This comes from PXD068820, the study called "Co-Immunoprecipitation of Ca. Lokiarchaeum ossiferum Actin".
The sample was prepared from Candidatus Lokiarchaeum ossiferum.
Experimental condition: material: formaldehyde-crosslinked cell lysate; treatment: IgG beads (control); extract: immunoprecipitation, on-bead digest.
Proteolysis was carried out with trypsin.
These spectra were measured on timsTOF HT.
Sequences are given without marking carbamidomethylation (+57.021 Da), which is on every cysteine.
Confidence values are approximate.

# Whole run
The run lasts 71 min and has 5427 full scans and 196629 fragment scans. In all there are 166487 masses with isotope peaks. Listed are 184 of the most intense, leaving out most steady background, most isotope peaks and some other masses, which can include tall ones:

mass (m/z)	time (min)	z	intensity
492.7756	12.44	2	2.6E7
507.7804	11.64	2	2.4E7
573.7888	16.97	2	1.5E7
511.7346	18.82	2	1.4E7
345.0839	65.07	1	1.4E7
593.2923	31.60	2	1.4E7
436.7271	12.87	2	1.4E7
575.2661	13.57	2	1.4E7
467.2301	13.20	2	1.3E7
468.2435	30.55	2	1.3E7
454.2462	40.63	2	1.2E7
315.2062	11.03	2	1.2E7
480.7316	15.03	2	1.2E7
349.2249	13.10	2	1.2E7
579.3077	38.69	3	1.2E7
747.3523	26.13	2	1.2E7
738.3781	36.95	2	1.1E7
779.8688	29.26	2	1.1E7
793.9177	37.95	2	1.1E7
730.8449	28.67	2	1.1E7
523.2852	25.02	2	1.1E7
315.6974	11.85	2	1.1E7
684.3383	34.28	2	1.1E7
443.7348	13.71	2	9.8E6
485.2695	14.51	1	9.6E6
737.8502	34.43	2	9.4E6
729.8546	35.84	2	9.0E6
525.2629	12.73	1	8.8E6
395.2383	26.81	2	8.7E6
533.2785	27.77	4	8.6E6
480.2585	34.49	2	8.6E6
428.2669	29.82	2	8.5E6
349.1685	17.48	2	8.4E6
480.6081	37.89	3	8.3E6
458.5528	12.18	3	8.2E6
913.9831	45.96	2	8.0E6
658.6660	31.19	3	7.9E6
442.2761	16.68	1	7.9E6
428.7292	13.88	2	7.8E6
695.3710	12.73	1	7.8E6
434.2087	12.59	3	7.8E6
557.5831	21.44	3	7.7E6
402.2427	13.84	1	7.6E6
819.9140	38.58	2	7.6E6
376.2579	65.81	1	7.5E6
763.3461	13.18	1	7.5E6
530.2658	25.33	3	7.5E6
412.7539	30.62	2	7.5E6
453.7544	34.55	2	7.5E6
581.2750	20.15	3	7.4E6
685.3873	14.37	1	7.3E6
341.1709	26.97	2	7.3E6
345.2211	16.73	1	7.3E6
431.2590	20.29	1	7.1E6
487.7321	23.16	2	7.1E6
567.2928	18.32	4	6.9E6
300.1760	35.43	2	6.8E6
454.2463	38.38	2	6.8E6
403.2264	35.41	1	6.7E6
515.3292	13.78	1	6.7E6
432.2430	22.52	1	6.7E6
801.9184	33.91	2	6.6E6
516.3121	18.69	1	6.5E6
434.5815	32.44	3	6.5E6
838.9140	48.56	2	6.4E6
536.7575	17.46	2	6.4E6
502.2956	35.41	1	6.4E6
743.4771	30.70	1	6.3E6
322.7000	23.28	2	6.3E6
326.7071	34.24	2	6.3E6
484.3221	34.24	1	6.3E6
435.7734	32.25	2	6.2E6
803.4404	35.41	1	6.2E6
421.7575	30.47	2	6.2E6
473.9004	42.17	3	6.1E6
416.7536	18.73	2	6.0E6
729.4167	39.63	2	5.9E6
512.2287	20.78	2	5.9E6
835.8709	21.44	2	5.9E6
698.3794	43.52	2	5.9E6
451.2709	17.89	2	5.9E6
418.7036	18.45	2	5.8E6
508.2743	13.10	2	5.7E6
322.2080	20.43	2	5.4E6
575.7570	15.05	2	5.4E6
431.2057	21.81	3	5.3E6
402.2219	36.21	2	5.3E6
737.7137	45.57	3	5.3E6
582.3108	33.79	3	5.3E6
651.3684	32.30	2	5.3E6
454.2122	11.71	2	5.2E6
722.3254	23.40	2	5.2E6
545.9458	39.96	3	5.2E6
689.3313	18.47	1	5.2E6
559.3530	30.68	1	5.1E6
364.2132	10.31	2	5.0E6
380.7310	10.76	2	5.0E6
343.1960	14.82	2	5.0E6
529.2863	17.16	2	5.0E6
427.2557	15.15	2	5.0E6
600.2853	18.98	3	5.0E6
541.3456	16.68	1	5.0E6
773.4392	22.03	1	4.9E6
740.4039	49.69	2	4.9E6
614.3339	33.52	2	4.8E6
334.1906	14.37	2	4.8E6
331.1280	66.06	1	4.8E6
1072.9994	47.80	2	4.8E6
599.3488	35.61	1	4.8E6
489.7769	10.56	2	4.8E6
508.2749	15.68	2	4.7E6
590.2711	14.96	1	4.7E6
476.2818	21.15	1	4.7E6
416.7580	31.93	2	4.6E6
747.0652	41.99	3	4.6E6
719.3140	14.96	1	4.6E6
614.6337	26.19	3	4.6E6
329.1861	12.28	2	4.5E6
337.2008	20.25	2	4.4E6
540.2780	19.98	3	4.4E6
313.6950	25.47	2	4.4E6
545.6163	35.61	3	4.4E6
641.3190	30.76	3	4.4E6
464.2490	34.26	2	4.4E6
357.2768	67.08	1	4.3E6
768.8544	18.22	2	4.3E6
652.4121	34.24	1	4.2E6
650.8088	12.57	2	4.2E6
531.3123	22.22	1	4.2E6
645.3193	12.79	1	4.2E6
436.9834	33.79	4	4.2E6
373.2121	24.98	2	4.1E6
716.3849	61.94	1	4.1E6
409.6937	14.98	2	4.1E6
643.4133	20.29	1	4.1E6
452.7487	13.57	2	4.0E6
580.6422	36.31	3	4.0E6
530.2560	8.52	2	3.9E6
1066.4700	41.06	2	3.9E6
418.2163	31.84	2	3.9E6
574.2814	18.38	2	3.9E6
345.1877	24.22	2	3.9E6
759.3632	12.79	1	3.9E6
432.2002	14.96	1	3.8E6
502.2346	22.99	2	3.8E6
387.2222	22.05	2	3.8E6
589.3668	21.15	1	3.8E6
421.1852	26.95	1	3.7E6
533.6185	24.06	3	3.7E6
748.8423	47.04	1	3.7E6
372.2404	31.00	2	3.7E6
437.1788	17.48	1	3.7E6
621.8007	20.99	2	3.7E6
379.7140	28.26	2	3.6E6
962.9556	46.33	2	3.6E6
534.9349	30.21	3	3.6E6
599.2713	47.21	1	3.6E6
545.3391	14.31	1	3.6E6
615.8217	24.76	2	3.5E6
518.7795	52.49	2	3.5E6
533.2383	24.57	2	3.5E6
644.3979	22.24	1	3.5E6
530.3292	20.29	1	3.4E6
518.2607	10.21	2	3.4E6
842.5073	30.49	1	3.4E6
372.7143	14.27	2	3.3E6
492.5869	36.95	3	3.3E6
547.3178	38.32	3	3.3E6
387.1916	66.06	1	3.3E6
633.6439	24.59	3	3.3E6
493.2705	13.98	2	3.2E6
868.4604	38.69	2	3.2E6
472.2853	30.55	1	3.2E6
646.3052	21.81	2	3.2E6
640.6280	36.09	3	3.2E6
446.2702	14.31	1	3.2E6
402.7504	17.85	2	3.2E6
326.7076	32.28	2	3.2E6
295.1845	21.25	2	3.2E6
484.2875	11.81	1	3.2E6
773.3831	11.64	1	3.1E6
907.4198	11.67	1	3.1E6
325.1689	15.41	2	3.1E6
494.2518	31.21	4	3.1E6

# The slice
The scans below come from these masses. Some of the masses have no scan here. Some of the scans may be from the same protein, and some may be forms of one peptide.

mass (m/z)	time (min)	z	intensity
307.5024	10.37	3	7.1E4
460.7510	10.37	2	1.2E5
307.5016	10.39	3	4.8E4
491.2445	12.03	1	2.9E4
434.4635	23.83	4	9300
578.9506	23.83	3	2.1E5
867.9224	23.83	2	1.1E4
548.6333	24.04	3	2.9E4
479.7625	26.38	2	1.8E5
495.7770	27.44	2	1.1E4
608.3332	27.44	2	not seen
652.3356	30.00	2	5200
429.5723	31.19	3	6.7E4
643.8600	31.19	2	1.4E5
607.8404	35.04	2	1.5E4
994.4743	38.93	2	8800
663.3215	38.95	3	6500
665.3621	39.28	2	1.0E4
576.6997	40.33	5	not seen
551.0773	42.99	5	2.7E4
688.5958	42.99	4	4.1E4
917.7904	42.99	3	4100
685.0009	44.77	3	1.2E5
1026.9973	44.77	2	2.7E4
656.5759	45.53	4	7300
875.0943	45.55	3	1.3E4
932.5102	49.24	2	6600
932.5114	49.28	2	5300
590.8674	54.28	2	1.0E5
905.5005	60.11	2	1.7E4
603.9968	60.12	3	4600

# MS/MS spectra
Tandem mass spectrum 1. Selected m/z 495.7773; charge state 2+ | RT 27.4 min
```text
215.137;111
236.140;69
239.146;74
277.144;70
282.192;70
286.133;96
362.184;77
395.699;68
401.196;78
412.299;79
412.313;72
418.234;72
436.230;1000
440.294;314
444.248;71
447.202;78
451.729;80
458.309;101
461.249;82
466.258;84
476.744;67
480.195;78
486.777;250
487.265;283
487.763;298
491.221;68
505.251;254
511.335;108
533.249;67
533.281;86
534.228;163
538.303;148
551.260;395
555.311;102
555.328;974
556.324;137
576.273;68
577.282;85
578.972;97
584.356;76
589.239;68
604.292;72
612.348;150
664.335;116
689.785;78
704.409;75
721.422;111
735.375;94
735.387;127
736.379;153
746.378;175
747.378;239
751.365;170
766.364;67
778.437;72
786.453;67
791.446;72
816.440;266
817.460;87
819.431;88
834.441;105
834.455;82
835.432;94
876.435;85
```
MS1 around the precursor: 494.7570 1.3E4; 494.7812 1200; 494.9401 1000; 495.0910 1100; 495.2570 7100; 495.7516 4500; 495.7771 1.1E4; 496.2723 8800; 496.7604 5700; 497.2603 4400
Explained peaks: y4 = 436.23, y5 +N[Deamidated] = 551.26, y6 +I = 664.34, y7 +A = 735.38, y8 +V = 834.44, b4 = 440.29, b5 +N[Deamidated] = 555.33, b6 +G = 612.35, b8 +FG = 816.44, y3-NH3 = 362.18, y5-NH3 = 534.23, b2-NH3 = 239.15, b5-NH3 = 538.30, a4 = 412.30, precursor-H2O^2 = 486.78, precursor-NH3^2 = 487.27, precursor-NH3^2 13C = 487.76
Likeliest peptide: RVAIN[Deamidated]GFGR
Certainty: very strong, 99%
Also possible: nothing close
Source protein: glyceraldehyde-3-phosphate dehydrogenase (NAD(P)(+)) (phosphorylating) (NEF87_004364, A0ABY6HZS9)

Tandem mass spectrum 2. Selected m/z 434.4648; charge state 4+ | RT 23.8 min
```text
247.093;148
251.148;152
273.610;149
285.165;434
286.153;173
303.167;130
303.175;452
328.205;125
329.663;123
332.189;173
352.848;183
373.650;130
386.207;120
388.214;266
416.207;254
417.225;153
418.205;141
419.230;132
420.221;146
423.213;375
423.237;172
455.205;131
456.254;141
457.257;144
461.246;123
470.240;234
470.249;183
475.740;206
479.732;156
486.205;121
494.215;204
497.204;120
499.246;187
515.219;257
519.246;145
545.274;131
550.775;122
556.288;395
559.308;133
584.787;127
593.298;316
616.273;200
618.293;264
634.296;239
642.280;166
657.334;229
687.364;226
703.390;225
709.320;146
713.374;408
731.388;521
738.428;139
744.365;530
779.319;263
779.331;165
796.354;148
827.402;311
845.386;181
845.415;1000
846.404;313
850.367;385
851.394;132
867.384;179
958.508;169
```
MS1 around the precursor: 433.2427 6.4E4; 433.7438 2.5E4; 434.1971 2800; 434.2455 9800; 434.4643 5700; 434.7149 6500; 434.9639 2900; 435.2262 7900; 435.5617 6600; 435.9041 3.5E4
Explained peaks: y2 +QR = 303.18, y3 +D = 418.21, y6 +YTN = 796.35, y7 +A = 867.38, b3 +RGA = 285.17, b4 +M = 416.21, b6 +TT = 618.29, b7 +I = 731.39, b9^2 +HA = 470.25, y2-NH3 = 286.15, y4-NH3 = 515.22, y5-NH3 = 616.27, y6-NH3 = 779.33, y7-NH3 = 850.37, y8-NH3^2 = 494.22, b5-H2O = 499.25, b7-H2O = 713.37, b9-H2O^2 = 461.25, b11-H2O^2 = 593.30, a4 = 388.21, a7 = 703.39
Likeliest peptide: RGAMTTIHAYTNDQR
Certainty: very strong, 99%
Also possible: nothing close
Source protein: glyceraldehyde-3-phosphate dehydrogenase (NAD(P)(+)) (phosphorylating) (NEF87_004364, A0ABY6HZS9)

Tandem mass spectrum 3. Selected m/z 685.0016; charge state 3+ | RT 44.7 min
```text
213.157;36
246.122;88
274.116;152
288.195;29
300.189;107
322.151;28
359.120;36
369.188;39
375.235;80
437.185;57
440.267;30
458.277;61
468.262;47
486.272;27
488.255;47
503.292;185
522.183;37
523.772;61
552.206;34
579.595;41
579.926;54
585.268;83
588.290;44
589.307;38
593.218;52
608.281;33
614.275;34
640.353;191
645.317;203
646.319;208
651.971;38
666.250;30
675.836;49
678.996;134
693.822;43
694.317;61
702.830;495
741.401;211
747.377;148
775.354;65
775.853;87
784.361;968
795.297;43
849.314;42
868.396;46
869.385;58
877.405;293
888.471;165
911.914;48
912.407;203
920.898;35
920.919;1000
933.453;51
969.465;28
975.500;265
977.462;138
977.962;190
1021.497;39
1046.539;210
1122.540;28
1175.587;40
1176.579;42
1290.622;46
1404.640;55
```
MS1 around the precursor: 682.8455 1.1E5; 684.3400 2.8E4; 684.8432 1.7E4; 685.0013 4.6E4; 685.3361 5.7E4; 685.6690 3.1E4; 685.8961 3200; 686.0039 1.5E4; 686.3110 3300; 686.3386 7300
Explained peaks: y3 +SIR = 375.24, y4 +Q = 503.29, y5 +H = 640.35, y6 +T = 741.40, y7 +F = 888.47, y8 +S = 975.50, y8^2 = 488.26, y9 +A = 1046.54, y9^2 = 523.77, y10 +E = 1175.59, y10^2 = 588.29, y11^2 +N = 645.32, y12 +D = 1404.64, y12^2 = 702.83, y13^2 +Y = 784.36, y14^2 +W = 877.41, y14^3 = 585.27, y15^2 +S = 920.92, y16^2 +L = 977.46, y16^3 = 651.97, b2 +VL = 213.16, b3 +S = 300.19, b4 +W = 486.27, b13^2 = 775.85, y12-H2O^2 = 693.82, y12-NH3^2 = 694.32, y13-H2O^2 = 775.35, y14-H2O^2 = 868.40, y15-H2O^2 = 911.91, y15-NH3^2 = 912.41, b4-H2O = 468.26, a4 = 458.28, precursor-H2O^3 = 679.00, internal-SW-CO = 246.12, internal-SW = 274.12, internal-DNE = 359.12, internal-SWY = 437.19, internal-YDNE = 522.18, internal-SWYD = 552.21, y16^2 13C = 977.96
Likeliest peptide: VLSWYDNEASFTHQSIR
Certainty: very strong, 99%
Also possible: nothing close
Source protein: glyceraldehyde-3-phosphate dehydrogenase (NAD(P)(+)) (phosphorylating) (NEF87_004364, A0ABY6HZS9)

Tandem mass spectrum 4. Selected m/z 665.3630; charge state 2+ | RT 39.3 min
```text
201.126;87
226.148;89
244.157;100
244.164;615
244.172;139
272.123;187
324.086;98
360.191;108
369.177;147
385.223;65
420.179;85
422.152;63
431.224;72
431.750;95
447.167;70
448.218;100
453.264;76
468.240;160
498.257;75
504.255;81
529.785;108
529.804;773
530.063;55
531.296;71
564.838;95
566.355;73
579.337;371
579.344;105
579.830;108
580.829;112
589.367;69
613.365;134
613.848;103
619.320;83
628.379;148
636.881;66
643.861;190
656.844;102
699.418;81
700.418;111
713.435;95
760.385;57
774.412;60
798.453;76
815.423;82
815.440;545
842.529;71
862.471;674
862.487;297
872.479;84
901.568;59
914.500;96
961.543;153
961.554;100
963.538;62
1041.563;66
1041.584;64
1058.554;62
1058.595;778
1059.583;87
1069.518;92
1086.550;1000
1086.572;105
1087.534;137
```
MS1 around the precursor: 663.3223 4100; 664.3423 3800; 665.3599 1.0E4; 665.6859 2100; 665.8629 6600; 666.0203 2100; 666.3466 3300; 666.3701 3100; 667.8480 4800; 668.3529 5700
Explained peaks: y2 +PK = 244.16, y5 +IRD = 628.38, y6 +A = 699.42, y7 +Y = 862.47, y7^2 = 431.75, y8 +V = 961.54, y9 +P = 1058.60, y9^2 = 529.80, y10^2 +V = 579.34, b2 +[Carbamyl]-EV = 272.12, b3 +P = 369.18, b4 +V = 468.24, b7 +YAI = 815.42, b9 +RD = 1086.55, y9-NH3 = 1041.56, b9-NH3 = 1069.52, a9 = 1058.55, precursor-NH3^2 = 656.84, internal-PVY = 360.19, internal-PVYA = 431.22
Likeliest peptide: [Carbamyl]-EVPVYAIRDPK
Certainty: strong, 90%
Also possible: nothing close
Source protein: glyceraldehyde-3-phosphate dehydrogenase (NAD(P)(+)) (phosphorylating) (NEF87_004364, A0ABY6HZS9)

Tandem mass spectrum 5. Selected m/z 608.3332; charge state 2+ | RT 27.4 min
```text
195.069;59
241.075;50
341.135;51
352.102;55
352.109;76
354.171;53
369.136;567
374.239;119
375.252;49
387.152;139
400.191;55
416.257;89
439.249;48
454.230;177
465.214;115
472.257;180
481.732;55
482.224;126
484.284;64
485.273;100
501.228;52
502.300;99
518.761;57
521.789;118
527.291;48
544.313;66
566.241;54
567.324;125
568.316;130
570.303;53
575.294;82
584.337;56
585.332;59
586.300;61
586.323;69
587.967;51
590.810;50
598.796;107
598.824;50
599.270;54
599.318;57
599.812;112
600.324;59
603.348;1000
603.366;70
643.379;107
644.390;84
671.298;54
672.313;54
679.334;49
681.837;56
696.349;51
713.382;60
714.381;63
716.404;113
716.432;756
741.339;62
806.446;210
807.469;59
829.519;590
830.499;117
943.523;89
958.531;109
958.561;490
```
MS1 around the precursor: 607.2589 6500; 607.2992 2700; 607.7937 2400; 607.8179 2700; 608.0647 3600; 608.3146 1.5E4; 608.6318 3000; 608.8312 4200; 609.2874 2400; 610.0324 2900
Explained peaks: y3 +QVK = 374.24, y4 +Q = 502.30, y5 +T = 603.35, y6 +I = 716.43, y7 +I = 829.52, y8 +E = 958.56, b3 +EQE = 387.15, y4-NH3 = 485.27, y5-H2O = 585.33, y5-NH3 = 586.32, b4-H2O = 482.22
Likeliest peptide: EQEIITQQVK
Certainty: very strong, 99%
Also possible: nothing close
Source protein: Band 7 domain-containing protein (NEF87_004764, A0ABY6I1A3)

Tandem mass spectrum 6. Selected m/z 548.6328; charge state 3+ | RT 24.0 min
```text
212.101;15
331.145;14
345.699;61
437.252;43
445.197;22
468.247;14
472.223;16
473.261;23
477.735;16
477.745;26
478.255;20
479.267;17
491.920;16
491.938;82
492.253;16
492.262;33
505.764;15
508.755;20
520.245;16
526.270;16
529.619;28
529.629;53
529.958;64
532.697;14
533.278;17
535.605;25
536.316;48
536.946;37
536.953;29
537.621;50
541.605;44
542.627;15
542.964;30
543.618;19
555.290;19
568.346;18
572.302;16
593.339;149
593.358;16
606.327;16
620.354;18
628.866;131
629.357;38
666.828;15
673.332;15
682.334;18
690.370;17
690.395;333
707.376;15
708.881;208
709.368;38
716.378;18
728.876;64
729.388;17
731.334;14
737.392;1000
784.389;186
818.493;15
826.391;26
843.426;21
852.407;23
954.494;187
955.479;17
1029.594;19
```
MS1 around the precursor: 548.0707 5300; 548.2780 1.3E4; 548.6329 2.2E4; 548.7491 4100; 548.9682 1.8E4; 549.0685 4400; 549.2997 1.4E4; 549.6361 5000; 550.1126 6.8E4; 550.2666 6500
Explained peaks: no ion series assigned
Likeliest peptide: no reliable match

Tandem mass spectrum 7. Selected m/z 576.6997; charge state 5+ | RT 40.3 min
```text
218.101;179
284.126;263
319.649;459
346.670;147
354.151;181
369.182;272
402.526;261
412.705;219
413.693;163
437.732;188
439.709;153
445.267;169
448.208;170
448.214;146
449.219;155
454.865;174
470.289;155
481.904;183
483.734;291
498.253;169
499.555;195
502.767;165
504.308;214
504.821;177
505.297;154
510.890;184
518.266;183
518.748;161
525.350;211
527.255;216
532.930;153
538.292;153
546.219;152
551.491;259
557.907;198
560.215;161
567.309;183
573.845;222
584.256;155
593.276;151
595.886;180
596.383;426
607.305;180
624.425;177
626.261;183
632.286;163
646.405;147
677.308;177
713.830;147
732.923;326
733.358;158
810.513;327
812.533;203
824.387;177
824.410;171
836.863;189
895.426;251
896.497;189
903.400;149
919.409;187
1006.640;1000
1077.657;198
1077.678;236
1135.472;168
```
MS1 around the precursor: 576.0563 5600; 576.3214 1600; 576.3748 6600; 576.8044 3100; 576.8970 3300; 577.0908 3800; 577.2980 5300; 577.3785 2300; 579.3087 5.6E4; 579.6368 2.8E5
Explained peaks: y4 = 525.35, y5 +V = 624.43, y7 +VS = 810.51, y9 +PV = 1006.64, y10 +A = 1077.68, y11^2 +L = 595.89, y13^2 +NC = 732.92, b5^2 = 284.13, b6^2 +A = 319.65, b7^2 +V = 369.18, b8 +S = 824.39, b8^2 = 412.71, b9 +A = 895.43, b9^2 = 448.21, b10^2 +A = 483.73, b11^2 +S = 527.26, b4-NH3^2 = 218.10, b9-NH3^2 = 439.71
Likeliest peptide: KGEHDAVSAASCTTNCLAPVVSVLHKK
Certainty: very strong, 99%
Also possible: nothing close
Source protein: glyceraldehyde-3-phosphate dehydrogenase (NAD(P)(+)) (phosphorylating) (NEF87_004364, A0ABY6HZS9)

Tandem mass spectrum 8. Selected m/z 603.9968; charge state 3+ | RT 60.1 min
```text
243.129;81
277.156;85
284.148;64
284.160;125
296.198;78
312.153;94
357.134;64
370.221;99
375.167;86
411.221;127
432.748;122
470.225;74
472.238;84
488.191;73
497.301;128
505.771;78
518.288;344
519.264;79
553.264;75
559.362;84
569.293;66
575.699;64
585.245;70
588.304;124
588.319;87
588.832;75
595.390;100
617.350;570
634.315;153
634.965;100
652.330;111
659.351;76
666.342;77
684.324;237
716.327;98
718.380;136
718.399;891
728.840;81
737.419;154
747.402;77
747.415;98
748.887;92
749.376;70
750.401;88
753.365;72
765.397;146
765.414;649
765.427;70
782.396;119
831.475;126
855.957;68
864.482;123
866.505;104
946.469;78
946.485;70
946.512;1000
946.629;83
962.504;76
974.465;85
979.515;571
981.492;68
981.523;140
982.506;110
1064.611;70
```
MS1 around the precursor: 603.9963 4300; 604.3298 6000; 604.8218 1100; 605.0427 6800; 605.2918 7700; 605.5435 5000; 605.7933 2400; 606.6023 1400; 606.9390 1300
Explained peaks: y4 = 518.29, y5 +V = 617.35, y6 +T = 718.40, y7 +L = 831.48, y8 +D = 946.51, y16^2 = 855.96, b3 +VPV = 296.20, b7 = 652.33, b8 +L = 765.41, b9 +V = 864.48, b10 +D = 979.52, y14-H2O^2 = 748.89, y14-NH3^2 = 749.38, b7-H2O = 634.32, b8-H2O = 747.40, a8 = 737.42, internal-VPD = 312.15, internal-PDGSL = 470.23, internal-PVPDGS = 553.26, internal-PDGSLV = 569.29
Likeliest peptide: VPVPDGSLVDLTVELEK
Certainty: very strong, 99%
Also possible: nothing close
Source protein: glyceraldehyde-3-phosphate dehydrogenase (NAD(P)(+)) (phosphorylating) (NEF87_004364, A0ABY6HZS9)

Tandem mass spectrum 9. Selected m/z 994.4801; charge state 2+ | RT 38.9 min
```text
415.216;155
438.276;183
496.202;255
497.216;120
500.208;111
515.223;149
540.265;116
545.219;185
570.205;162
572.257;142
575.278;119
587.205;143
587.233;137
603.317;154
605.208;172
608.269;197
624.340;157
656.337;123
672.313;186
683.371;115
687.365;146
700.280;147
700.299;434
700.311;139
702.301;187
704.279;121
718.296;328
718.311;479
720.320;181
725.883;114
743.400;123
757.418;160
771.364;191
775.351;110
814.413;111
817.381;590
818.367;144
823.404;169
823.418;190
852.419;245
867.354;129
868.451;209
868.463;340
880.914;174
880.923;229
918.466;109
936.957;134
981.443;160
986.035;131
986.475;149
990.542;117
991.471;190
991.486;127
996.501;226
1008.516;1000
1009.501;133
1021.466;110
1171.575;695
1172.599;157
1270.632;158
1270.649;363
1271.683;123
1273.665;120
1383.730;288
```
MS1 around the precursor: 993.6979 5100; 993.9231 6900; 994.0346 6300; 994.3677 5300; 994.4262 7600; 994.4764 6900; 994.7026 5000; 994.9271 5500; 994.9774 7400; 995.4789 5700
Explained peaks: y3 +YKK = 438.28, y5 +DA = 624.34, y7 +NN = 852.42, y9 +GV = 1008.52, y10 +Y = 1171.58, y11 +V = 1270.65, y12 +I = 1383.73, y16^2 = 936.96, b6 = 718.31, b7 +V = 817.38, y9-NH3 = 991.49, y12-H2O^2 = 683.37, b6-H2O = 700.30
Likeliest peptide: DIDCTIVYGVNNDAYKK
Certainty: very strong, 99%
Also possible: nothing close
Source protein: glyceraldehyde-3-phosphate dehydrogenase (NAD(P)(+)) (phosphorylating) (NEF87_004364, A0ABY6HZS9)

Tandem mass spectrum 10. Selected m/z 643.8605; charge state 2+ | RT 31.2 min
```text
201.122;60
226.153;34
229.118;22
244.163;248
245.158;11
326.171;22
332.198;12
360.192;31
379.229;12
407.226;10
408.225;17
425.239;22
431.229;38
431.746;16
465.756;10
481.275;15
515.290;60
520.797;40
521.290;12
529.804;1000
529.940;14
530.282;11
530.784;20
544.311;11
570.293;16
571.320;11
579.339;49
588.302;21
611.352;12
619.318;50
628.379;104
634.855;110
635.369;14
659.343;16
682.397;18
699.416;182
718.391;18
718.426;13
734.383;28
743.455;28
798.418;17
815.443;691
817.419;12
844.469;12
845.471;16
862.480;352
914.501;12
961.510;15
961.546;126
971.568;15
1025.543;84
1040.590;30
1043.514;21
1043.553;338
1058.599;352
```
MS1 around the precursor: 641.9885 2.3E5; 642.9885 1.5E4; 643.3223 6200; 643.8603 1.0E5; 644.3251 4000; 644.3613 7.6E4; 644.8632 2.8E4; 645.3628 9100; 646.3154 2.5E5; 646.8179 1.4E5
Relative to scan 4, this peptide measures about 43.01 Da lighter. Recurring here: that scan's y5, y6, y7, y7^2, y8, y9, y9^2 and y10^2. Moved by the same mass: that scan's b2 to 229.12, b3 to 326.17, b4 to 425.24, b9 to 1043.55.
Explained peaks: y2 +PK = 244.16, y4 +RD = 515.29, y5 +I = 628.38, y6 +A = 699.42, y7 +Y = 862.48, y7^2 = 431.75, y8 +V = 961.55, y8^2 = 481.28, y9 +P = 1058.60, y9^2 = 529.80, y10^2 +V = 579.34, b2 +EV = 229.12, b3 +P = 326.17, b4 +V = 425.24, b5 +Y = 588.30, b6 +A = 659.34, b9 +IRD = 1043.55, y2-H2O = 226.15, y5-NH3 = 611.35, y6-NH3 = 682.40, y7-H2O = 844.47, y9-H2O = 1040.59, y9-H2O^2 = 520.80, y9-NH3^2 = 521.29, b4-H2O = 407.23, b5-H2O = 570.29, b9-H2O = 1025.54, a2 = 201.12, precursor-H2O^2 = 634.86, internal-PVY = 360.19, internal-PVYA = 431.23, internal-PVYAI = 544.31
Likeliest peptide: EVPVYAIRDPK
Certainty: very strong, 99%
Also possible: nothing close
Source protein: glyceraldehyde-3-phosphate dehydrogenase (NAD(P)(+)) (phosphorylating) (NEF87_004364, A0ABY6HZS9)

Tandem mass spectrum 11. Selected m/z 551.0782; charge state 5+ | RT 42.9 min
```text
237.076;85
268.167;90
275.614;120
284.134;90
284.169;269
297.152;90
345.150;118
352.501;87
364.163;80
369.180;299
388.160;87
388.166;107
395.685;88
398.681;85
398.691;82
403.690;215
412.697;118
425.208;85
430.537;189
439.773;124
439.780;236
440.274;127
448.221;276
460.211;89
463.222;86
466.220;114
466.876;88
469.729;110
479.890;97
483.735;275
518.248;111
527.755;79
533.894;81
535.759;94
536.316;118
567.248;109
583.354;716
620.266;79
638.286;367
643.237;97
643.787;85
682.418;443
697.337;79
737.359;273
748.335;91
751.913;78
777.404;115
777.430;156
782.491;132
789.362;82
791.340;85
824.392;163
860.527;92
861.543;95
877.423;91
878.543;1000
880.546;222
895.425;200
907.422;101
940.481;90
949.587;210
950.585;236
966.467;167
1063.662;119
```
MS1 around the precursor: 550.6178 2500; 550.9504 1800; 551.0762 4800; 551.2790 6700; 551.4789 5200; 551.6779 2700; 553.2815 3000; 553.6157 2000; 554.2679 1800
Relative to scan 7, this peptide measures about 128.11 Da lighter. The peaks in common include scan 7's b5^2, b7^2, b8, b8^2, b9, b9^2 and b10^2. Moved by the same mass: scan 7's y7 to 682.42 (y6 here), y9 to 878.54 (y8 here), y10 to 949.59 (y9 here).
Explained peaks: y2 +HK = 284.17, y5 +SVL = 583.35, y6 +V = 682.42, y8 +PV = 878.54, y8^2 = 439.77, y9 +A = 949.59, b5 = 567.25, b5^2 = 284.13, b6 +A = 638.29, b7 +V = 737.36, b7^2 = 369.18, b8 +S = 824.39, b8^2 = 412.70, b9 +A = 895.43, b9^2 = 448.22, b10 +A = 966.47, b10^2 = 483.74, y8-H2O = 860.53, b3-H2O = 297.15, b5-NH3^2 = 275.61, b8-H2O^2 = 403.69, b9-H2O = 877.42, b11-H2O^2 = 518.25, internal-APV = 268.17, internal-NCL = 388.17, y8^2 13C = 440.27, y9 13C = 950.59
Likeliest peptide: KGEHDAVSAASCTTNCLAPVVSVLHK
Certainty: strong, 90%
Also possible: nothing close
Source protein: glyceraldehyde-3-phosphate dehydrogenase (NAD(P)(+)) (phosphorylating) (NEF87_004364, A0ABY6HZS9)

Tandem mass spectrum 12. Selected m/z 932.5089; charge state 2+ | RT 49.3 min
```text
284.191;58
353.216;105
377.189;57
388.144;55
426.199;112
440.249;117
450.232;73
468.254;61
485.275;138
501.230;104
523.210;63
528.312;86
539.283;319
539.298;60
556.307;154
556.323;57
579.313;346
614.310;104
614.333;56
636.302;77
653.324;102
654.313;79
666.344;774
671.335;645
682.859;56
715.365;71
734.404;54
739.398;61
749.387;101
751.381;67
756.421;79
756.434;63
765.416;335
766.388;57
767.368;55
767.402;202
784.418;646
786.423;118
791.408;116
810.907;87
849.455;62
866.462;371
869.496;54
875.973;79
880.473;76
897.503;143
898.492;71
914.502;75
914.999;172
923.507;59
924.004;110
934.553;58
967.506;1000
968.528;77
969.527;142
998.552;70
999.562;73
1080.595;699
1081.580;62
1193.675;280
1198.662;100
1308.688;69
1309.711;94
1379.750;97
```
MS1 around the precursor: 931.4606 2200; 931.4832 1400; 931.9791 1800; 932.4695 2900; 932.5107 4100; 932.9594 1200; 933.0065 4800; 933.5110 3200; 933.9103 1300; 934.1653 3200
Explained peaks: y9 = 967.51, y10 +I = 1080.60, y11 +I = 1193.68, y13 +AN[Deamidated] = 1379.75, b5 = 485.28, b6 +A = 556.31, b7 +N[Deamidated] = 671.34, b8 +I = 784.42, b9 +I = 897.50, b6-NH3 = 539.28, b7-H2O = 653.32, b7-NH3 = 654.31, b8-NH3 = 767.40, b9-NH3 = 880.47, a6 = 528.31, a8 = 756.42, precursor-H2O^2 = 923.51, precursor-NH3^2 = 924.00
Likeliest peptide: SQVGLAN[Deamidated]IIFFGIQ[Deamidated]AVGK
Certainty: moderate, 75%
Also possible: nothing close
Source protein: GTP-binding protein (NEF87_000556, A0ABY6HLI9), if the peptide is right

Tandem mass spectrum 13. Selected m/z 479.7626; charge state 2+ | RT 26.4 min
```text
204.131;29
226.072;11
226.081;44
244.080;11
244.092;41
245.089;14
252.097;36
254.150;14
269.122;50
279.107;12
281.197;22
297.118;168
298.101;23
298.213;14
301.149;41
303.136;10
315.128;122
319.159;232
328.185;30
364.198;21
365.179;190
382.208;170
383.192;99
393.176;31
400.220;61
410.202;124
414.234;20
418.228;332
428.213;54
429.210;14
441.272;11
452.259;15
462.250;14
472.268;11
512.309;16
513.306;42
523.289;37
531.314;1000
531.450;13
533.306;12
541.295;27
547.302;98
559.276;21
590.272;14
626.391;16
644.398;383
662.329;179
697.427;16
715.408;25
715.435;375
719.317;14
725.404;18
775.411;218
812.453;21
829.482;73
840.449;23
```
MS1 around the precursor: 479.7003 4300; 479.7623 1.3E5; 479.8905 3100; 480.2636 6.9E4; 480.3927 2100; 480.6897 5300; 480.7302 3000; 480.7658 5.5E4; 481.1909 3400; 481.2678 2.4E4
Explained peaks: y2 +GK = 204.13, y3 +D = 319.16, y4 +V = 418.23, y5 +I = 531.31, y6 +I = 644.40, y7 +A = 715.44, y8 +N = 829.48, b2 +EN = 244.09, b3 +A = 315.13, b4 +I = 428.21, b5 +I = 541.30, y3-H2O = 301.15, y4-H2O = 400.22, y5-H2O = 513.31, y6-H2O = 626.39, y7-H2O = 697.43, y8-NH3 = 812.45, b2-H2O = 226.08, b3-H2O = 297.12, b3-NH3 = 298.10, b4-H2O = 410.20, b5-H2O = 523.29, internal-AII = 298.21, internal-IVD = 328.19, internal-IIVD = 441.27
Likeliest peptide: ENAIIVDGK
Certainty: very strong, 99%
Also possible: nothing close
Source protein: glyceraldehyde-3-phosphate dehydrogenase (NAD(P)(+)) (phosphorylating) (NEF87_004364, A0ABY6HZS9)

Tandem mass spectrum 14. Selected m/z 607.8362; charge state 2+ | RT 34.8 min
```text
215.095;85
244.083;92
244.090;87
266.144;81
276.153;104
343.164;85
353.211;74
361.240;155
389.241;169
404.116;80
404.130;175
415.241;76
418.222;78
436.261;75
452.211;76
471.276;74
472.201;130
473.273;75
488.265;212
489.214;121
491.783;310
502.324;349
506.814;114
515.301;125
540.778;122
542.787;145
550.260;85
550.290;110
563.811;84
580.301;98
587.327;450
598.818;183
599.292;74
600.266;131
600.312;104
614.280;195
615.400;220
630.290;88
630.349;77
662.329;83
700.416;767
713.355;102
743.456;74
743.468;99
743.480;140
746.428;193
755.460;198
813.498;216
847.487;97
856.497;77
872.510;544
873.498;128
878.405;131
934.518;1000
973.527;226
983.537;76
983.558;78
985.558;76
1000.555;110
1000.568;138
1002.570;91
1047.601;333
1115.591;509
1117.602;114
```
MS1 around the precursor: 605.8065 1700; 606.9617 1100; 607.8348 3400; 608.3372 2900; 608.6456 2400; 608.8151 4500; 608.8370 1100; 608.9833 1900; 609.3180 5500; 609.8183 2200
Explained peaks: y2 +EK = 276.15, y3 +L = 389.24, y4 +I = 502.32, y5 +L = 615.40, y6 +Q = 743.47, y7 +E = 872.51, y8 +Q = 1000.57, y9 +D = 1115.59, b3 +VDQ = 343.16, b4 +E = 472.20, b5 +Q = 600.27, b6 +L = 713.36, y8-NH3 = 983.54, y8-H2O^2 = 491.78, precursor-H2O^2 = 598.82
Likeliest peptide: VDQEQLILEK
Certainty: very strong, 99%
Also possible: nothing close
Source protein: Band 7 domain-containing protein (NEF87_004764, A0ABY6I1A3)

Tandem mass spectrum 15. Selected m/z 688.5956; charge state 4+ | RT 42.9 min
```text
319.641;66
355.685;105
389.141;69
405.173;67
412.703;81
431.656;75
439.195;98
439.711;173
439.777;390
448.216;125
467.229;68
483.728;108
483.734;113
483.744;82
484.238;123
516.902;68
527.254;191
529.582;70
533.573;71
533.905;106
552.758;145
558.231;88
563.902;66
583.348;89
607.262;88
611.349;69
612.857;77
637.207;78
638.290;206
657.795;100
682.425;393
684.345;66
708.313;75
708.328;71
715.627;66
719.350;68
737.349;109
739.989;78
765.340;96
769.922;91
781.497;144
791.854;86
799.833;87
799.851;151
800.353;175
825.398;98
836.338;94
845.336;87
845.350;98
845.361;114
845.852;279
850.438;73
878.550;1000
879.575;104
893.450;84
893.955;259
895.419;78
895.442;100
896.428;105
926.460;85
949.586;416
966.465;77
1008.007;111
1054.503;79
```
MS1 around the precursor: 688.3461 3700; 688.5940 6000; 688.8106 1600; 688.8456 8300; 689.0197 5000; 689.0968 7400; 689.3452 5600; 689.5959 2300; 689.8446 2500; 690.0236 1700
Same neutral mass as scan 11, in a different charge state and at about the same time. Recurring here: that scan's b9^2, b10, b10^2, y5, y6, y8, y8^2 and y9.
Explained peaks: y5 = 583.35, y6 +V = 682.43, y7 +V = 781.50, y8 +P = 878.55, y8^2 = 439.78, y9 +A = 949.59, y14^2 = 769.92, y16^2 +SC = 893.45, y19^2 +SAA = 1008.01, b6 = 638.29, b7 +V = 737.35, b8^2 +S = 412.70, b9 +A = 895.42, b9^2 = 448.22, b10 +A = 966.47, b10^2 = 483.73, b11^2 +S = 527.25, b12^2 +C = 607.26, b12^3 = 405.17, b13^2 +T = 657.80, b14^2 +T = 708.31, b15^2 +N = 765.34, b16^2 +C = 845.35, b16^3 = 563.90, b7-H2O = 719.35, b9-NH3^2 = 439.71, b16-H2O^2 = 836.34, precursor-NH3^4 = 684.35, b10^2 13C = 484.24
Likeliest peptide: KGEHDAVSAASCTTNCLAPVVSVLHK
Certainty: very strong, 99%
Also possible: nothing close
Source protein: glyceraldehyde-3-phosphate dehydrogenase (NAD(P)(+)) (phosphorylating) (NEF87_004364, A0ABY6HZS9)

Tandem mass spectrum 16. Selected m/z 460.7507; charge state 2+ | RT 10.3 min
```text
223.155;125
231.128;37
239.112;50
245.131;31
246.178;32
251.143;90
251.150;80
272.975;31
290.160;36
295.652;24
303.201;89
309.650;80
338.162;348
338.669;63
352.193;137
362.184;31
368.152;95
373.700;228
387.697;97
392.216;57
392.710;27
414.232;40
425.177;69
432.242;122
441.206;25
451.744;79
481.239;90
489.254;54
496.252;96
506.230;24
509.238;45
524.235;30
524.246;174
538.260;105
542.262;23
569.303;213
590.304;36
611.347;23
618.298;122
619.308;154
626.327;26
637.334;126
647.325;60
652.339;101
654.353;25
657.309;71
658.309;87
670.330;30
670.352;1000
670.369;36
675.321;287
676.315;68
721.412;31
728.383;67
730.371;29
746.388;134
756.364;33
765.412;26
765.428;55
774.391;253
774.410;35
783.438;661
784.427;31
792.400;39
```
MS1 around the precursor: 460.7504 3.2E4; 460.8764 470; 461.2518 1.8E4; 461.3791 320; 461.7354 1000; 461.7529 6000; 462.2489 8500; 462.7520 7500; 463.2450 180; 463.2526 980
Explained peaks: y2 +VK = 246.18, y3 +G = 303.20, y4 +E = 432.24, y5 +H = 569.30, y6 +T = 670.35, y7 +L = 783.44, y7^2 = 392.22, b2 +HL = 251.15, b3 +T = 352.19, b4 +H = 489.25, b4^2 = 245.13, b5 +E = 618.30, b5^2 = 309.65, b6 +G = 675.32, b6^2 = 338.16, b7 +V = 774.39, b7^2 = 387.70, y4-H2O = 414.23, y6-H2O = 652.34, y7-H2O = 765.43, b6-H2O = 657.31, a2 = 223.16, a5 = 590.30, a6 = 647.33, a7 = 746.39, precursor-H2O^2 = 451.74, internal-TH = 239.11, internal-THE = 368.15, internal-THEG = 425.18, internal-LTHE = 481.24
Likeliest peptide: HLTHEGVK
Certainty: very strong, 99%
Also possible: nothing close
Source protein: glyceraldehyde-3-phosphate dehydrogenase (NAD(P)(+)) (phosphorylating) (NEF87_004364, A0ABY6HZS9)

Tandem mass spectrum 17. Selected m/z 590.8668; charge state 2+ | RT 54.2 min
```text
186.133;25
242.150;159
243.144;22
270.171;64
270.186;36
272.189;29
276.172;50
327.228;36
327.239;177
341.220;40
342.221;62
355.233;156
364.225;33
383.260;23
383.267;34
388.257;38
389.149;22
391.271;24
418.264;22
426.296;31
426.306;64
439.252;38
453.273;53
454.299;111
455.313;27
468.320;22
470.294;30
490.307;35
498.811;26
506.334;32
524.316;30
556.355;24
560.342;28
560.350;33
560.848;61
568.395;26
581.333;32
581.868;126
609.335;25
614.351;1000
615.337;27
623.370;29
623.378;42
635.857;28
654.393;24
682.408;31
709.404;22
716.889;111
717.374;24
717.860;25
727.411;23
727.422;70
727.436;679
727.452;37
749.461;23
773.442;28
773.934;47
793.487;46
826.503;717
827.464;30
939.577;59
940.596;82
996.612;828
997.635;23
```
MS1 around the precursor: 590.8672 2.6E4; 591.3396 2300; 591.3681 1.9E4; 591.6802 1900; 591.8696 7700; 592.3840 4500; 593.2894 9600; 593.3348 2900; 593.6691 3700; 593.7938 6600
Explained peaks: y4 = 388.26, y6 +PE = 614.35, y7 +I = 727.44, y7^2 = 364.23, y8 +V = 826.50, y9 +L = 939.58, y9^2 = 470.29, y10 +G = 996.61, y10^2 = 498.81, b3 +AIG = 242.15, b4 +L = 355.23, b5 +V = 454.30, b8 +IPE = 793.49, a4 = 327.24, a5 = 426.31, precursor-H2O^2 = 581.87, internal-IGLV = 383.27, internal-IPEL = 453.27
Likeliest peptide: AIGLVIPELAGK
Certainty: very strong, 99%
Also possible: nothing close
Source protein: glyceraldehyde-3-phosphate dehydrogenase (NAD(P)(+)) (phosphorylating) (NEF87_004364, A0ABY6HZS9)

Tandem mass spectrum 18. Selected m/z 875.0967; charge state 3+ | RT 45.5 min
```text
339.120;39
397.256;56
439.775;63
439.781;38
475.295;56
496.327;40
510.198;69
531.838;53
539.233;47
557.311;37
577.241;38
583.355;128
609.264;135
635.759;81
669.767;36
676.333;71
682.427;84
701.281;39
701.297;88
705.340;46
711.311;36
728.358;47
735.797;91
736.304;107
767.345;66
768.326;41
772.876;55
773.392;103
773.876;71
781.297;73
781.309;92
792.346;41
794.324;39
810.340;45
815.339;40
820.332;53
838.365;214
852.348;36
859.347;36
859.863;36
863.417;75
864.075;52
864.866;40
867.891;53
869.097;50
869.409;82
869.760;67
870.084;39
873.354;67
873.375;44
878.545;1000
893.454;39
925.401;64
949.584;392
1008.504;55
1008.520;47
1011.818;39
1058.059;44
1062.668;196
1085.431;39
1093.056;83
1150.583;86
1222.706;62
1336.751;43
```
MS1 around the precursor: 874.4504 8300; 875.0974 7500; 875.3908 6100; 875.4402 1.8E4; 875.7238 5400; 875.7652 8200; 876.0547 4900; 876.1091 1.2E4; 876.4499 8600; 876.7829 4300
Against scan 15, the neutral mass is about 128.09 Da lighter. Shared peaks include scan 15's y5, y6, y8, y8^2, y9 and y16^2. Shifted by that mass, divided by the ion's charge: scan 15's b6 to 510.20 (b5 here), b7 to 609.26 (b6 here), b9 to 767.35 (b8 here), b10 to 838.37 (b9 here), b15^2 to 701.28 (b14^2 here).
Explained peaks: y3 +LHK = 397.26, y4 +V = 496.33, y5 +S = 583.36, y6 +V = 682.43, y8 +PV = 878.55, y8^2 = 439.78, y9 +A = 949.58, y9^2 = 475.30, y10 +L = 1062.67, y10^2 = 531.84, y11 +C = 1222.71, y12 +N = 1336.75, y16^2 = 893.45, y21^2 = 1093.06, y22^2 +D = 1150.58, b5 = 510.20, b6 +V = 609.26, b8 +SA = 767.35, b9 +A = 838.37, b10 +S = 925.40, b11 +C = 1085.43, b14^2 +TTN = 701.28, b15^2 +C = 781.31, b17^2 +LA = 873.35, b17-NH3^2 = 864.87, precursor-H2O^3 = 869.10, precursor-NH3^3 = 869.41
Likeliest peptide: GEHDAVSAASCTTNCLAPVVSVLHK
Certainty: very strong, 99%
Also possible: nothing close
Source protein: glyceraldehyde-3-phosphate dehydrogenase (NAD(P)(+)) (phosphorylating) (NEF87_004364, A0ABY6HZS9)

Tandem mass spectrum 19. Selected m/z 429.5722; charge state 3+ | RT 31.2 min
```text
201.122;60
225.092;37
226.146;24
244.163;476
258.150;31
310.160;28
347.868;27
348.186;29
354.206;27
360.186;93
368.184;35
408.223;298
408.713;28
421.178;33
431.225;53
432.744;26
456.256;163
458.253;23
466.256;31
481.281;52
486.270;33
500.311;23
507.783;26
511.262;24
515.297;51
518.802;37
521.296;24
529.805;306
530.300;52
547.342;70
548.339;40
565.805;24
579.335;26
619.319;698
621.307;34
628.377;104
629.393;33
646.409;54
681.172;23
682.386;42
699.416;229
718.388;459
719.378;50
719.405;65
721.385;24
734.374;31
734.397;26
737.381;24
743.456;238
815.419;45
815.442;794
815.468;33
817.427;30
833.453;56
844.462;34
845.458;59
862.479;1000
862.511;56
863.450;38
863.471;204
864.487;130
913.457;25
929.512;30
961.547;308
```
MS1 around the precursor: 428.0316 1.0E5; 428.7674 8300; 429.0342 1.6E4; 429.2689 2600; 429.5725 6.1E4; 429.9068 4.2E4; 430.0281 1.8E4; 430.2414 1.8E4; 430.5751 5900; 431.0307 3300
The same neutral mass as scan 10, at another charge and at about the same time. The peaks in common include that scan's y4, y5, y6, y7, y8, y8^2, y9^2 and y10^2.
Explained peaks: y2 +PK = 244.16, y4 +RD = 515.30, y4^2 = 258.15, y5 +I = 628.38, y6 +A = 699.42, y7 +Y = 862.48, y8 +V = 961.55, y8^2 = 481.28, y9^2 +P = 529.81, y10^2 +V = 579.34, y6-NH3 = 682.39, y7-H2O = 844.46, y7-NH3 = 845.46, y9-NH3^2 = 521.30, b8-NH3^2 = 456.26, a2 = 201.12
Likeliest peptide: EVPVYAIRDPK
Certainty: very strong, 99%
Also possible: nothing close
Source protein: glyceraldehyde-3-phosphate dehydrogenase (NAD(P)(+)) (phosphorylating) (NEF87_004364, A0ABY6HZS9)

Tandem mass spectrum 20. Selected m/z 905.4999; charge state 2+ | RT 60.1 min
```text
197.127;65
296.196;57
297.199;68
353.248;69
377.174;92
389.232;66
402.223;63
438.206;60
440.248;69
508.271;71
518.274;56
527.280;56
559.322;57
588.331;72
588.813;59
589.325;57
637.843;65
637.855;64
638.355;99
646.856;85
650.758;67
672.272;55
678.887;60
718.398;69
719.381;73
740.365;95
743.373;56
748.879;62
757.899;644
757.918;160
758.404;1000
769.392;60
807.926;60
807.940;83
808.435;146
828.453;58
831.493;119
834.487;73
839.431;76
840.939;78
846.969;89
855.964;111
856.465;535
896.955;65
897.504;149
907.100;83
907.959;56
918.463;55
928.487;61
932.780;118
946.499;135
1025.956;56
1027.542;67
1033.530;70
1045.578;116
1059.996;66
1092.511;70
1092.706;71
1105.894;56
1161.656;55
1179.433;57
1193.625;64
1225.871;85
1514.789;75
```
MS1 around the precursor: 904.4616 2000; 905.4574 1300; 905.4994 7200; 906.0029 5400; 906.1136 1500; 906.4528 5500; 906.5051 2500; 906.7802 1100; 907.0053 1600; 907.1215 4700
Same neutral mass as scan 8, in a different charge state and at about the same time. Shared peaks include that scan's b3, y6, y7, y8 and y16^2.
Explained peaks: y3 +LEK = 389.23, y4 +E = 518.27, y6 +TV = 718.40, y7 +L = 831.49, y8 +D = 946.50, y9 +V = 1045.58, y14 = 1514.79, y14^2 = 757.90, y16^2 +PV = 855.96, b2 +VP = 197.13, b3 +V = 296.20, b5 +PD = 508.27, b12 = 1193.63, y8-H2O = 928.49, y16-H2O^2 = 846.97, y14^2 13C = 758.40
Likeliest peptide: VPVPDGSLVDLTVELEK
Certainty: very strong, 99%
Also possible: nothing close
Source protein: glyceraldehyde-3-phosphate dehydrogenase (NAD(P)(+)) (phosphorylating) (NEF87_004364, A0ABY6HZS9)

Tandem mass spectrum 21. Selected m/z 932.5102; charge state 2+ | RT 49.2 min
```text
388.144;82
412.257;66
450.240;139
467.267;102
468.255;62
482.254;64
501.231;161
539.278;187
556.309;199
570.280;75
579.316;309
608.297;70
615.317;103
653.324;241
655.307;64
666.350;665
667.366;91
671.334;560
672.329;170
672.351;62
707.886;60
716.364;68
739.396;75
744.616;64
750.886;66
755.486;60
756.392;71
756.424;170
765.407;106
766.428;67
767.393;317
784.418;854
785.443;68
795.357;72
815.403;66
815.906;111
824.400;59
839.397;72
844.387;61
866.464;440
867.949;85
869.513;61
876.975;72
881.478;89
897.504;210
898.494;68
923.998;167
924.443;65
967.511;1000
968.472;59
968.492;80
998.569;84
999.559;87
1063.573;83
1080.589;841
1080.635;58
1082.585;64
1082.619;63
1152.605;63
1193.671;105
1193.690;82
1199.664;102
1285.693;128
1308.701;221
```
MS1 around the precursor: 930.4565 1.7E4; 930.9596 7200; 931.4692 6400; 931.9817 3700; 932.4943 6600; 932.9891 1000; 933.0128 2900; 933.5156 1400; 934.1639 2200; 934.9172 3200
Explained peaks: y9 = 967.51, y10 +I = 1080.59, y11 +I = 1193.69, y12 +N[Deamidated] = 1308.70, b6 = 556.31, b7 +N[Deamidated] = 671.33, b8 +I = 784.42, b9 +I = 897.50, y10-NH3 = 1063.57, b5-H2O = 467.27, b6-NH3 = 539.28, b7-H2O = 653.32, b8-NH3 = 767.39, a8 = 756.42, precursor-NH3^2 = 924.00
Likeliest peptide: SQVGLAN[Deamidated]IIFFGIQ[Deamidated]AVGK
Certainty: weak, 60%
Also possible: nothing close
Source protein: GTP-binding protein (NEF87_000556, A0ABY6HLI9), if the peptide is right

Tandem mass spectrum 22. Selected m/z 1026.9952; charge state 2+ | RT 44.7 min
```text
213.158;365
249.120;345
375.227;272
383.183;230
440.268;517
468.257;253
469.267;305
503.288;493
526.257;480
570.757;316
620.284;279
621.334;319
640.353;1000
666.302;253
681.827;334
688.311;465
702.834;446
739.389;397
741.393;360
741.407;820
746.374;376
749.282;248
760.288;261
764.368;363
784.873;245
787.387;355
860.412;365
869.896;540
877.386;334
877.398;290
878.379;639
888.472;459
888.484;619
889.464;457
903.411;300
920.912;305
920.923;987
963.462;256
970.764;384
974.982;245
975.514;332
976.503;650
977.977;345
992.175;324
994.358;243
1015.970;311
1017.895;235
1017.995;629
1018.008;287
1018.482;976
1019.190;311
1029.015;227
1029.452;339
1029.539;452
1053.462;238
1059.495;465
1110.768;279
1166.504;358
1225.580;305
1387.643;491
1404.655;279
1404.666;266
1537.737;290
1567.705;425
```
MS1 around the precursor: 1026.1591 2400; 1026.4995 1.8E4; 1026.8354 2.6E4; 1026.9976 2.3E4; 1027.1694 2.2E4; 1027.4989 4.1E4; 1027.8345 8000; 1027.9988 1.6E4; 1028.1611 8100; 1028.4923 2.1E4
The same neutral mass as scan 3, at another charge and at about the same time. The peaks in common include scan 3's y5, y6, y7, y8, y12, y12^2, y14^2 and y15^2.
Explained peaks: y4 = 503.29, y5 +H = 640.35, y6 +T = 741.41, y7 +F = 888.47, y8 +S = 975.51, y12 = 1404.66, y12^2 = 702.83, y13 +Y = 1567.71, y14^2 +W = 877.40, y15^2 +S = 920.91, b2 +VL = 213.16, b6 = 764.37, y12-NH3 = 1387.64, b4-H2O = 468.26, precursor-H2O^2 = 1018.00, precursor-NH3^2 = 1018.48
Likeliest peptide: VLSWYDNEASFTHQSIR
Certainty: very strong, 99%
Also possible: nothing close
Source protein: glyceraldehyde-3-phosphate dehydrogenase (NAD(P)(+)) (phosphorylating) (NEF87_004364, A0ABY6HZS9)

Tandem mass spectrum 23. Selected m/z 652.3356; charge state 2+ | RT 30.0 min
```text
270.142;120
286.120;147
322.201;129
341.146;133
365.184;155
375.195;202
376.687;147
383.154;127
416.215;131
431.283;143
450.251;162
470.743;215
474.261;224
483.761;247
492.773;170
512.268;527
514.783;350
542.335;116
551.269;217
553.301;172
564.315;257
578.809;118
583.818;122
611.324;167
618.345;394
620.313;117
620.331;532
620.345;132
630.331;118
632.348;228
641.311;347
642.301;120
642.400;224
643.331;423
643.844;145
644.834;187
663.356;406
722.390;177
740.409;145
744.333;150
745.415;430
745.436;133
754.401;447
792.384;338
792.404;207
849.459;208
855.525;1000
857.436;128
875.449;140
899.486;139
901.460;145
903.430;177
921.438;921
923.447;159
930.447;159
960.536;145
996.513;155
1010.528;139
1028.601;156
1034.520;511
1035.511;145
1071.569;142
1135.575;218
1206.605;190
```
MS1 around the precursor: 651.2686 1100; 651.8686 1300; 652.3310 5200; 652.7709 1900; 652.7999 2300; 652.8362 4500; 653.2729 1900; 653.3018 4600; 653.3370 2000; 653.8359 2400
Explained peaks: y3 +AM[Oxidation]K = 365.18, y6 +INA = 663.36, y7 +E = 792.38, y8 +E = 921.44, y9 +I = 1034.52, y10 +T = 1135.58, y11 +A = 1206.61, b3 +PAT = 270.14, b5 +IE = 512.27, b6 +E = 641.31, b7 +I = 754.40, b10 +NAA = 1010.53, y8-CH4SO = 857.44, y8-H2O = 903.43, y10-CH4SO = 1071.57, precursor-CH4SO^2 = 620.33, precursor-H2O^2 = 643.33
Likeliest peptide: PATIEEINAAM[Oxidation]K
Certainty: very strong, 99%
Also possible: nothing close
Source protein: glyceraldehyde-3-phosphate dehydrogenase (NAD(P)(+)) (phosphorylating) (NEF87_004364, A0ABY6HZS9)

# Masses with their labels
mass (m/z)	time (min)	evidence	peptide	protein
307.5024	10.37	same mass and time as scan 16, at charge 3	HLTHEGVK	glyceraldehyde-3-phosphate dehydrogenase (NAD(P)(+)) (phosphorylating) (A0ABY6HZS9)
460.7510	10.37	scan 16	HLTHEGVK	glyceraldehyde-3-phosphate dehydrogenase (NAD(P)(+)) (phosphorylating) (A0ABY6HZS9)
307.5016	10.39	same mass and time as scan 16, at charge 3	HLTHEGVK	glyceraldehyde-3-phosphate dehydrogenase (NAD(P)(+)) (phosphorylating) (A0ABY6HZS9)
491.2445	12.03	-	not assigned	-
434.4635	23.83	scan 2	RGAMTTIHAYTNDQR	glyceraldehyde-3-phosphate dehydrogenase (NAD(P)(+)) (phosphorylating) (A0ABY6HZS9)
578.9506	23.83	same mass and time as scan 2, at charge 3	RGAMTTIHAYTNDQR	glyceraldehyde-3-phosphate dehydrogenase (NAD(P)(+)) (phosphorylating) (A0ABY6HZS9)
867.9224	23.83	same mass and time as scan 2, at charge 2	RGAMTTIHAYTNDQR	glyceraldehyde-3-phosphate dehydrogenase (NAD(P)(+)) (phosphorylating) (A0ABY6HZS9)
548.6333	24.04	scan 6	not assigned	-
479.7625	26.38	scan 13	ENAIIVDGK	glyceraldehyde-3-phosphate dehydrogenase (NAD(P)(+)) (phosphorylating) (A0ABY6HZS9)
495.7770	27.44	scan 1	RVAIN[Deamidated]GFGR	glyceraldehyde-3-phosphate dehydrogenase (NAD(P)(+)) (phosphorylating) (A0ABY6HZS9)
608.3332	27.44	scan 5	EQEIITQQVK	Band 7 domain-containing protein (A0ABY6I1A3)
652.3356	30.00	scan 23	PATIEEINAAM[Oxidation]K	glyceraldehyde-3-phosphate dehydrogenase (NAD(P)(+)) (phosphorylating) (A0ABY6HZS9)
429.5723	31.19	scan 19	EVPVYAIRDPK	glyceraldehyde-3-phosphate dehydrogenase (NAD(P)(+)) (phosphorylating) (A0ABY6HZS9)
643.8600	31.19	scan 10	EVPVYAIRDPK	glyceraldehyde-3-phosphate dehydrogenase (NAD(P)(+)) (phosphorylating) (A0ABY6HZS9)
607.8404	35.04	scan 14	VDQEQLILEK	Band 7 domain-containing protein (A0ABY6I1A3)
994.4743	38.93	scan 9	DIDCTIVYGVNNDAYKK	glyceraldehyde-3-phosphate dehydrogenase (NAD(P)(+)) (phosphorylating) (A0ABY6HZS9)
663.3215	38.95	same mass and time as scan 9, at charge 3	DIDCTIVYGVNNDAYKK	glyceraldehyde-3-phosphate dehydrogenase (NAD(P)(+)) (phosphorylating) (A0ABY6HZS9)
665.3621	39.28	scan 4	[Carbamyl]-EVPVYAIRDPK	glyceraldehyde-3-phosphate dehydrogenase (NAD(P)(+)) (phosphorylating) (A0ABY6HZS9)
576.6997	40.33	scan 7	KGEHDAVSAASCTTNCLAPVVSVLHKK	glyceraldehyde-3-phosphate dehydrogenase (NAD(P)(+)) (phosphorylating) (A0ABY6HZS9)
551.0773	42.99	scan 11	KGEHDAVSAASCTTNCLAPVVSVLHK	glyceraldehyde-3-phosphate dehydrogenase (NAD(P)(+)) (phosphorylating) (A0ABY6HZS9)
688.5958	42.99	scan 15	KGEHDAVSAASCTTNCLAPVVSVLHK	glyceraldehyde-3-phosphate dehydrogenase (NAD(P)(+)) (phosphorylating) (A0ABY6HZS9)
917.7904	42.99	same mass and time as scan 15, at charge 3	KGEHDAVSAASCTTNCLAPVVSVLHK	glyceraldehyde-3-phosphate dehydrogenase (NAD(P)(+)) (phosphorylating) (A0ABY6HZS9)
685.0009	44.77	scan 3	VLSWYDNEASFTHQSIR	glyceraldehyde-3-phosphate dehydrogenase (NAD(P)(+)) (phosphorylating) (A0ABY6HZS9)
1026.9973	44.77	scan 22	VLSWYDNEASFTHQSIR	glyceraldehyde-3-phosphate dehydrogenase (NAD(P)(+)) (phosphorylating) (A0ABY6HZS9)
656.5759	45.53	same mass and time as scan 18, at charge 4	GEHDAVSAASCTTNCLAPVVSVLHK	glyceraldehyde-3-phosphate dehydrogenase (NAD(P)(+)) (phosphorylating) (A0ABY6HZS9)
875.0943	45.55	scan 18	GEHDAVSAASCTTNCLAPVVSVLHK	glyceraldehyde-3-phosphate dehydrogenase (NAD(P)(+)) (phosphorylating) (A0ABY6HZS9)
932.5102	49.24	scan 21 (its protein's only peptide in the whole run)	SQVGLAN[Deamidated]IIFFGIQ[Deamidated]AVGK (uncertain)	GTP-binding protein (A0ABY6HLI9), if the peptide is right (rests on one peptide)
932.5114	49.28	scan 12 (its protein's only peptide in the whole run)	SQVGLAN[Deamidated]IIFFGIQ[Deamidated]AVGK (uncertain)	GTP-binding protein (A0ABY6HLI9), if the peptide is right (rests on one peptide)
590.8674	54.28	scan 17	AIGLVIPELAGK	glyceraldehyde-3-phosphate dehydrogenase (NAD(P)(+)) (phosphorylating) (A0ABY6HZS9)
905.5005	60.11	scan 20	VPVPDGSLVDLTVELEK	glyceraldehyde-3-phosphate dehydrogenase (NAD(P)(+)) (phosphorylating) (A0ABY6HZS9)
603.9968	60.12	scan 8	VPVPDGSLVDLTVELEK	glyceraldehyde-3-phosphate dehydrogenase (NAD(P)(+)) (phosphorylating) (A0ABY6HZS9)

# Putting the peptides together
- Scans 1, 2, 3, 4, 7, 8, 9, 10, 11, 13, 15, 16, 17, 18, 19, 20, 22 and 23: 13 peptides of glyceraldehyde-3-phosphate dehydrogenase (NAD(P)(+)) (phosphorylating) (NEF87_004364, A0ABY6HZS9). These scans cover residues 4-12, 62-81, 109-116, 127-169, 174-188, 217-228, 236-264 and 311-327 of its 332 residues.
- Scans 5 and 14: 2 peptides of Band 7 domain-containing protein (NEF87_004764, A0ABY6I1A3). These scans cover residues 232-251 of its 406 residues.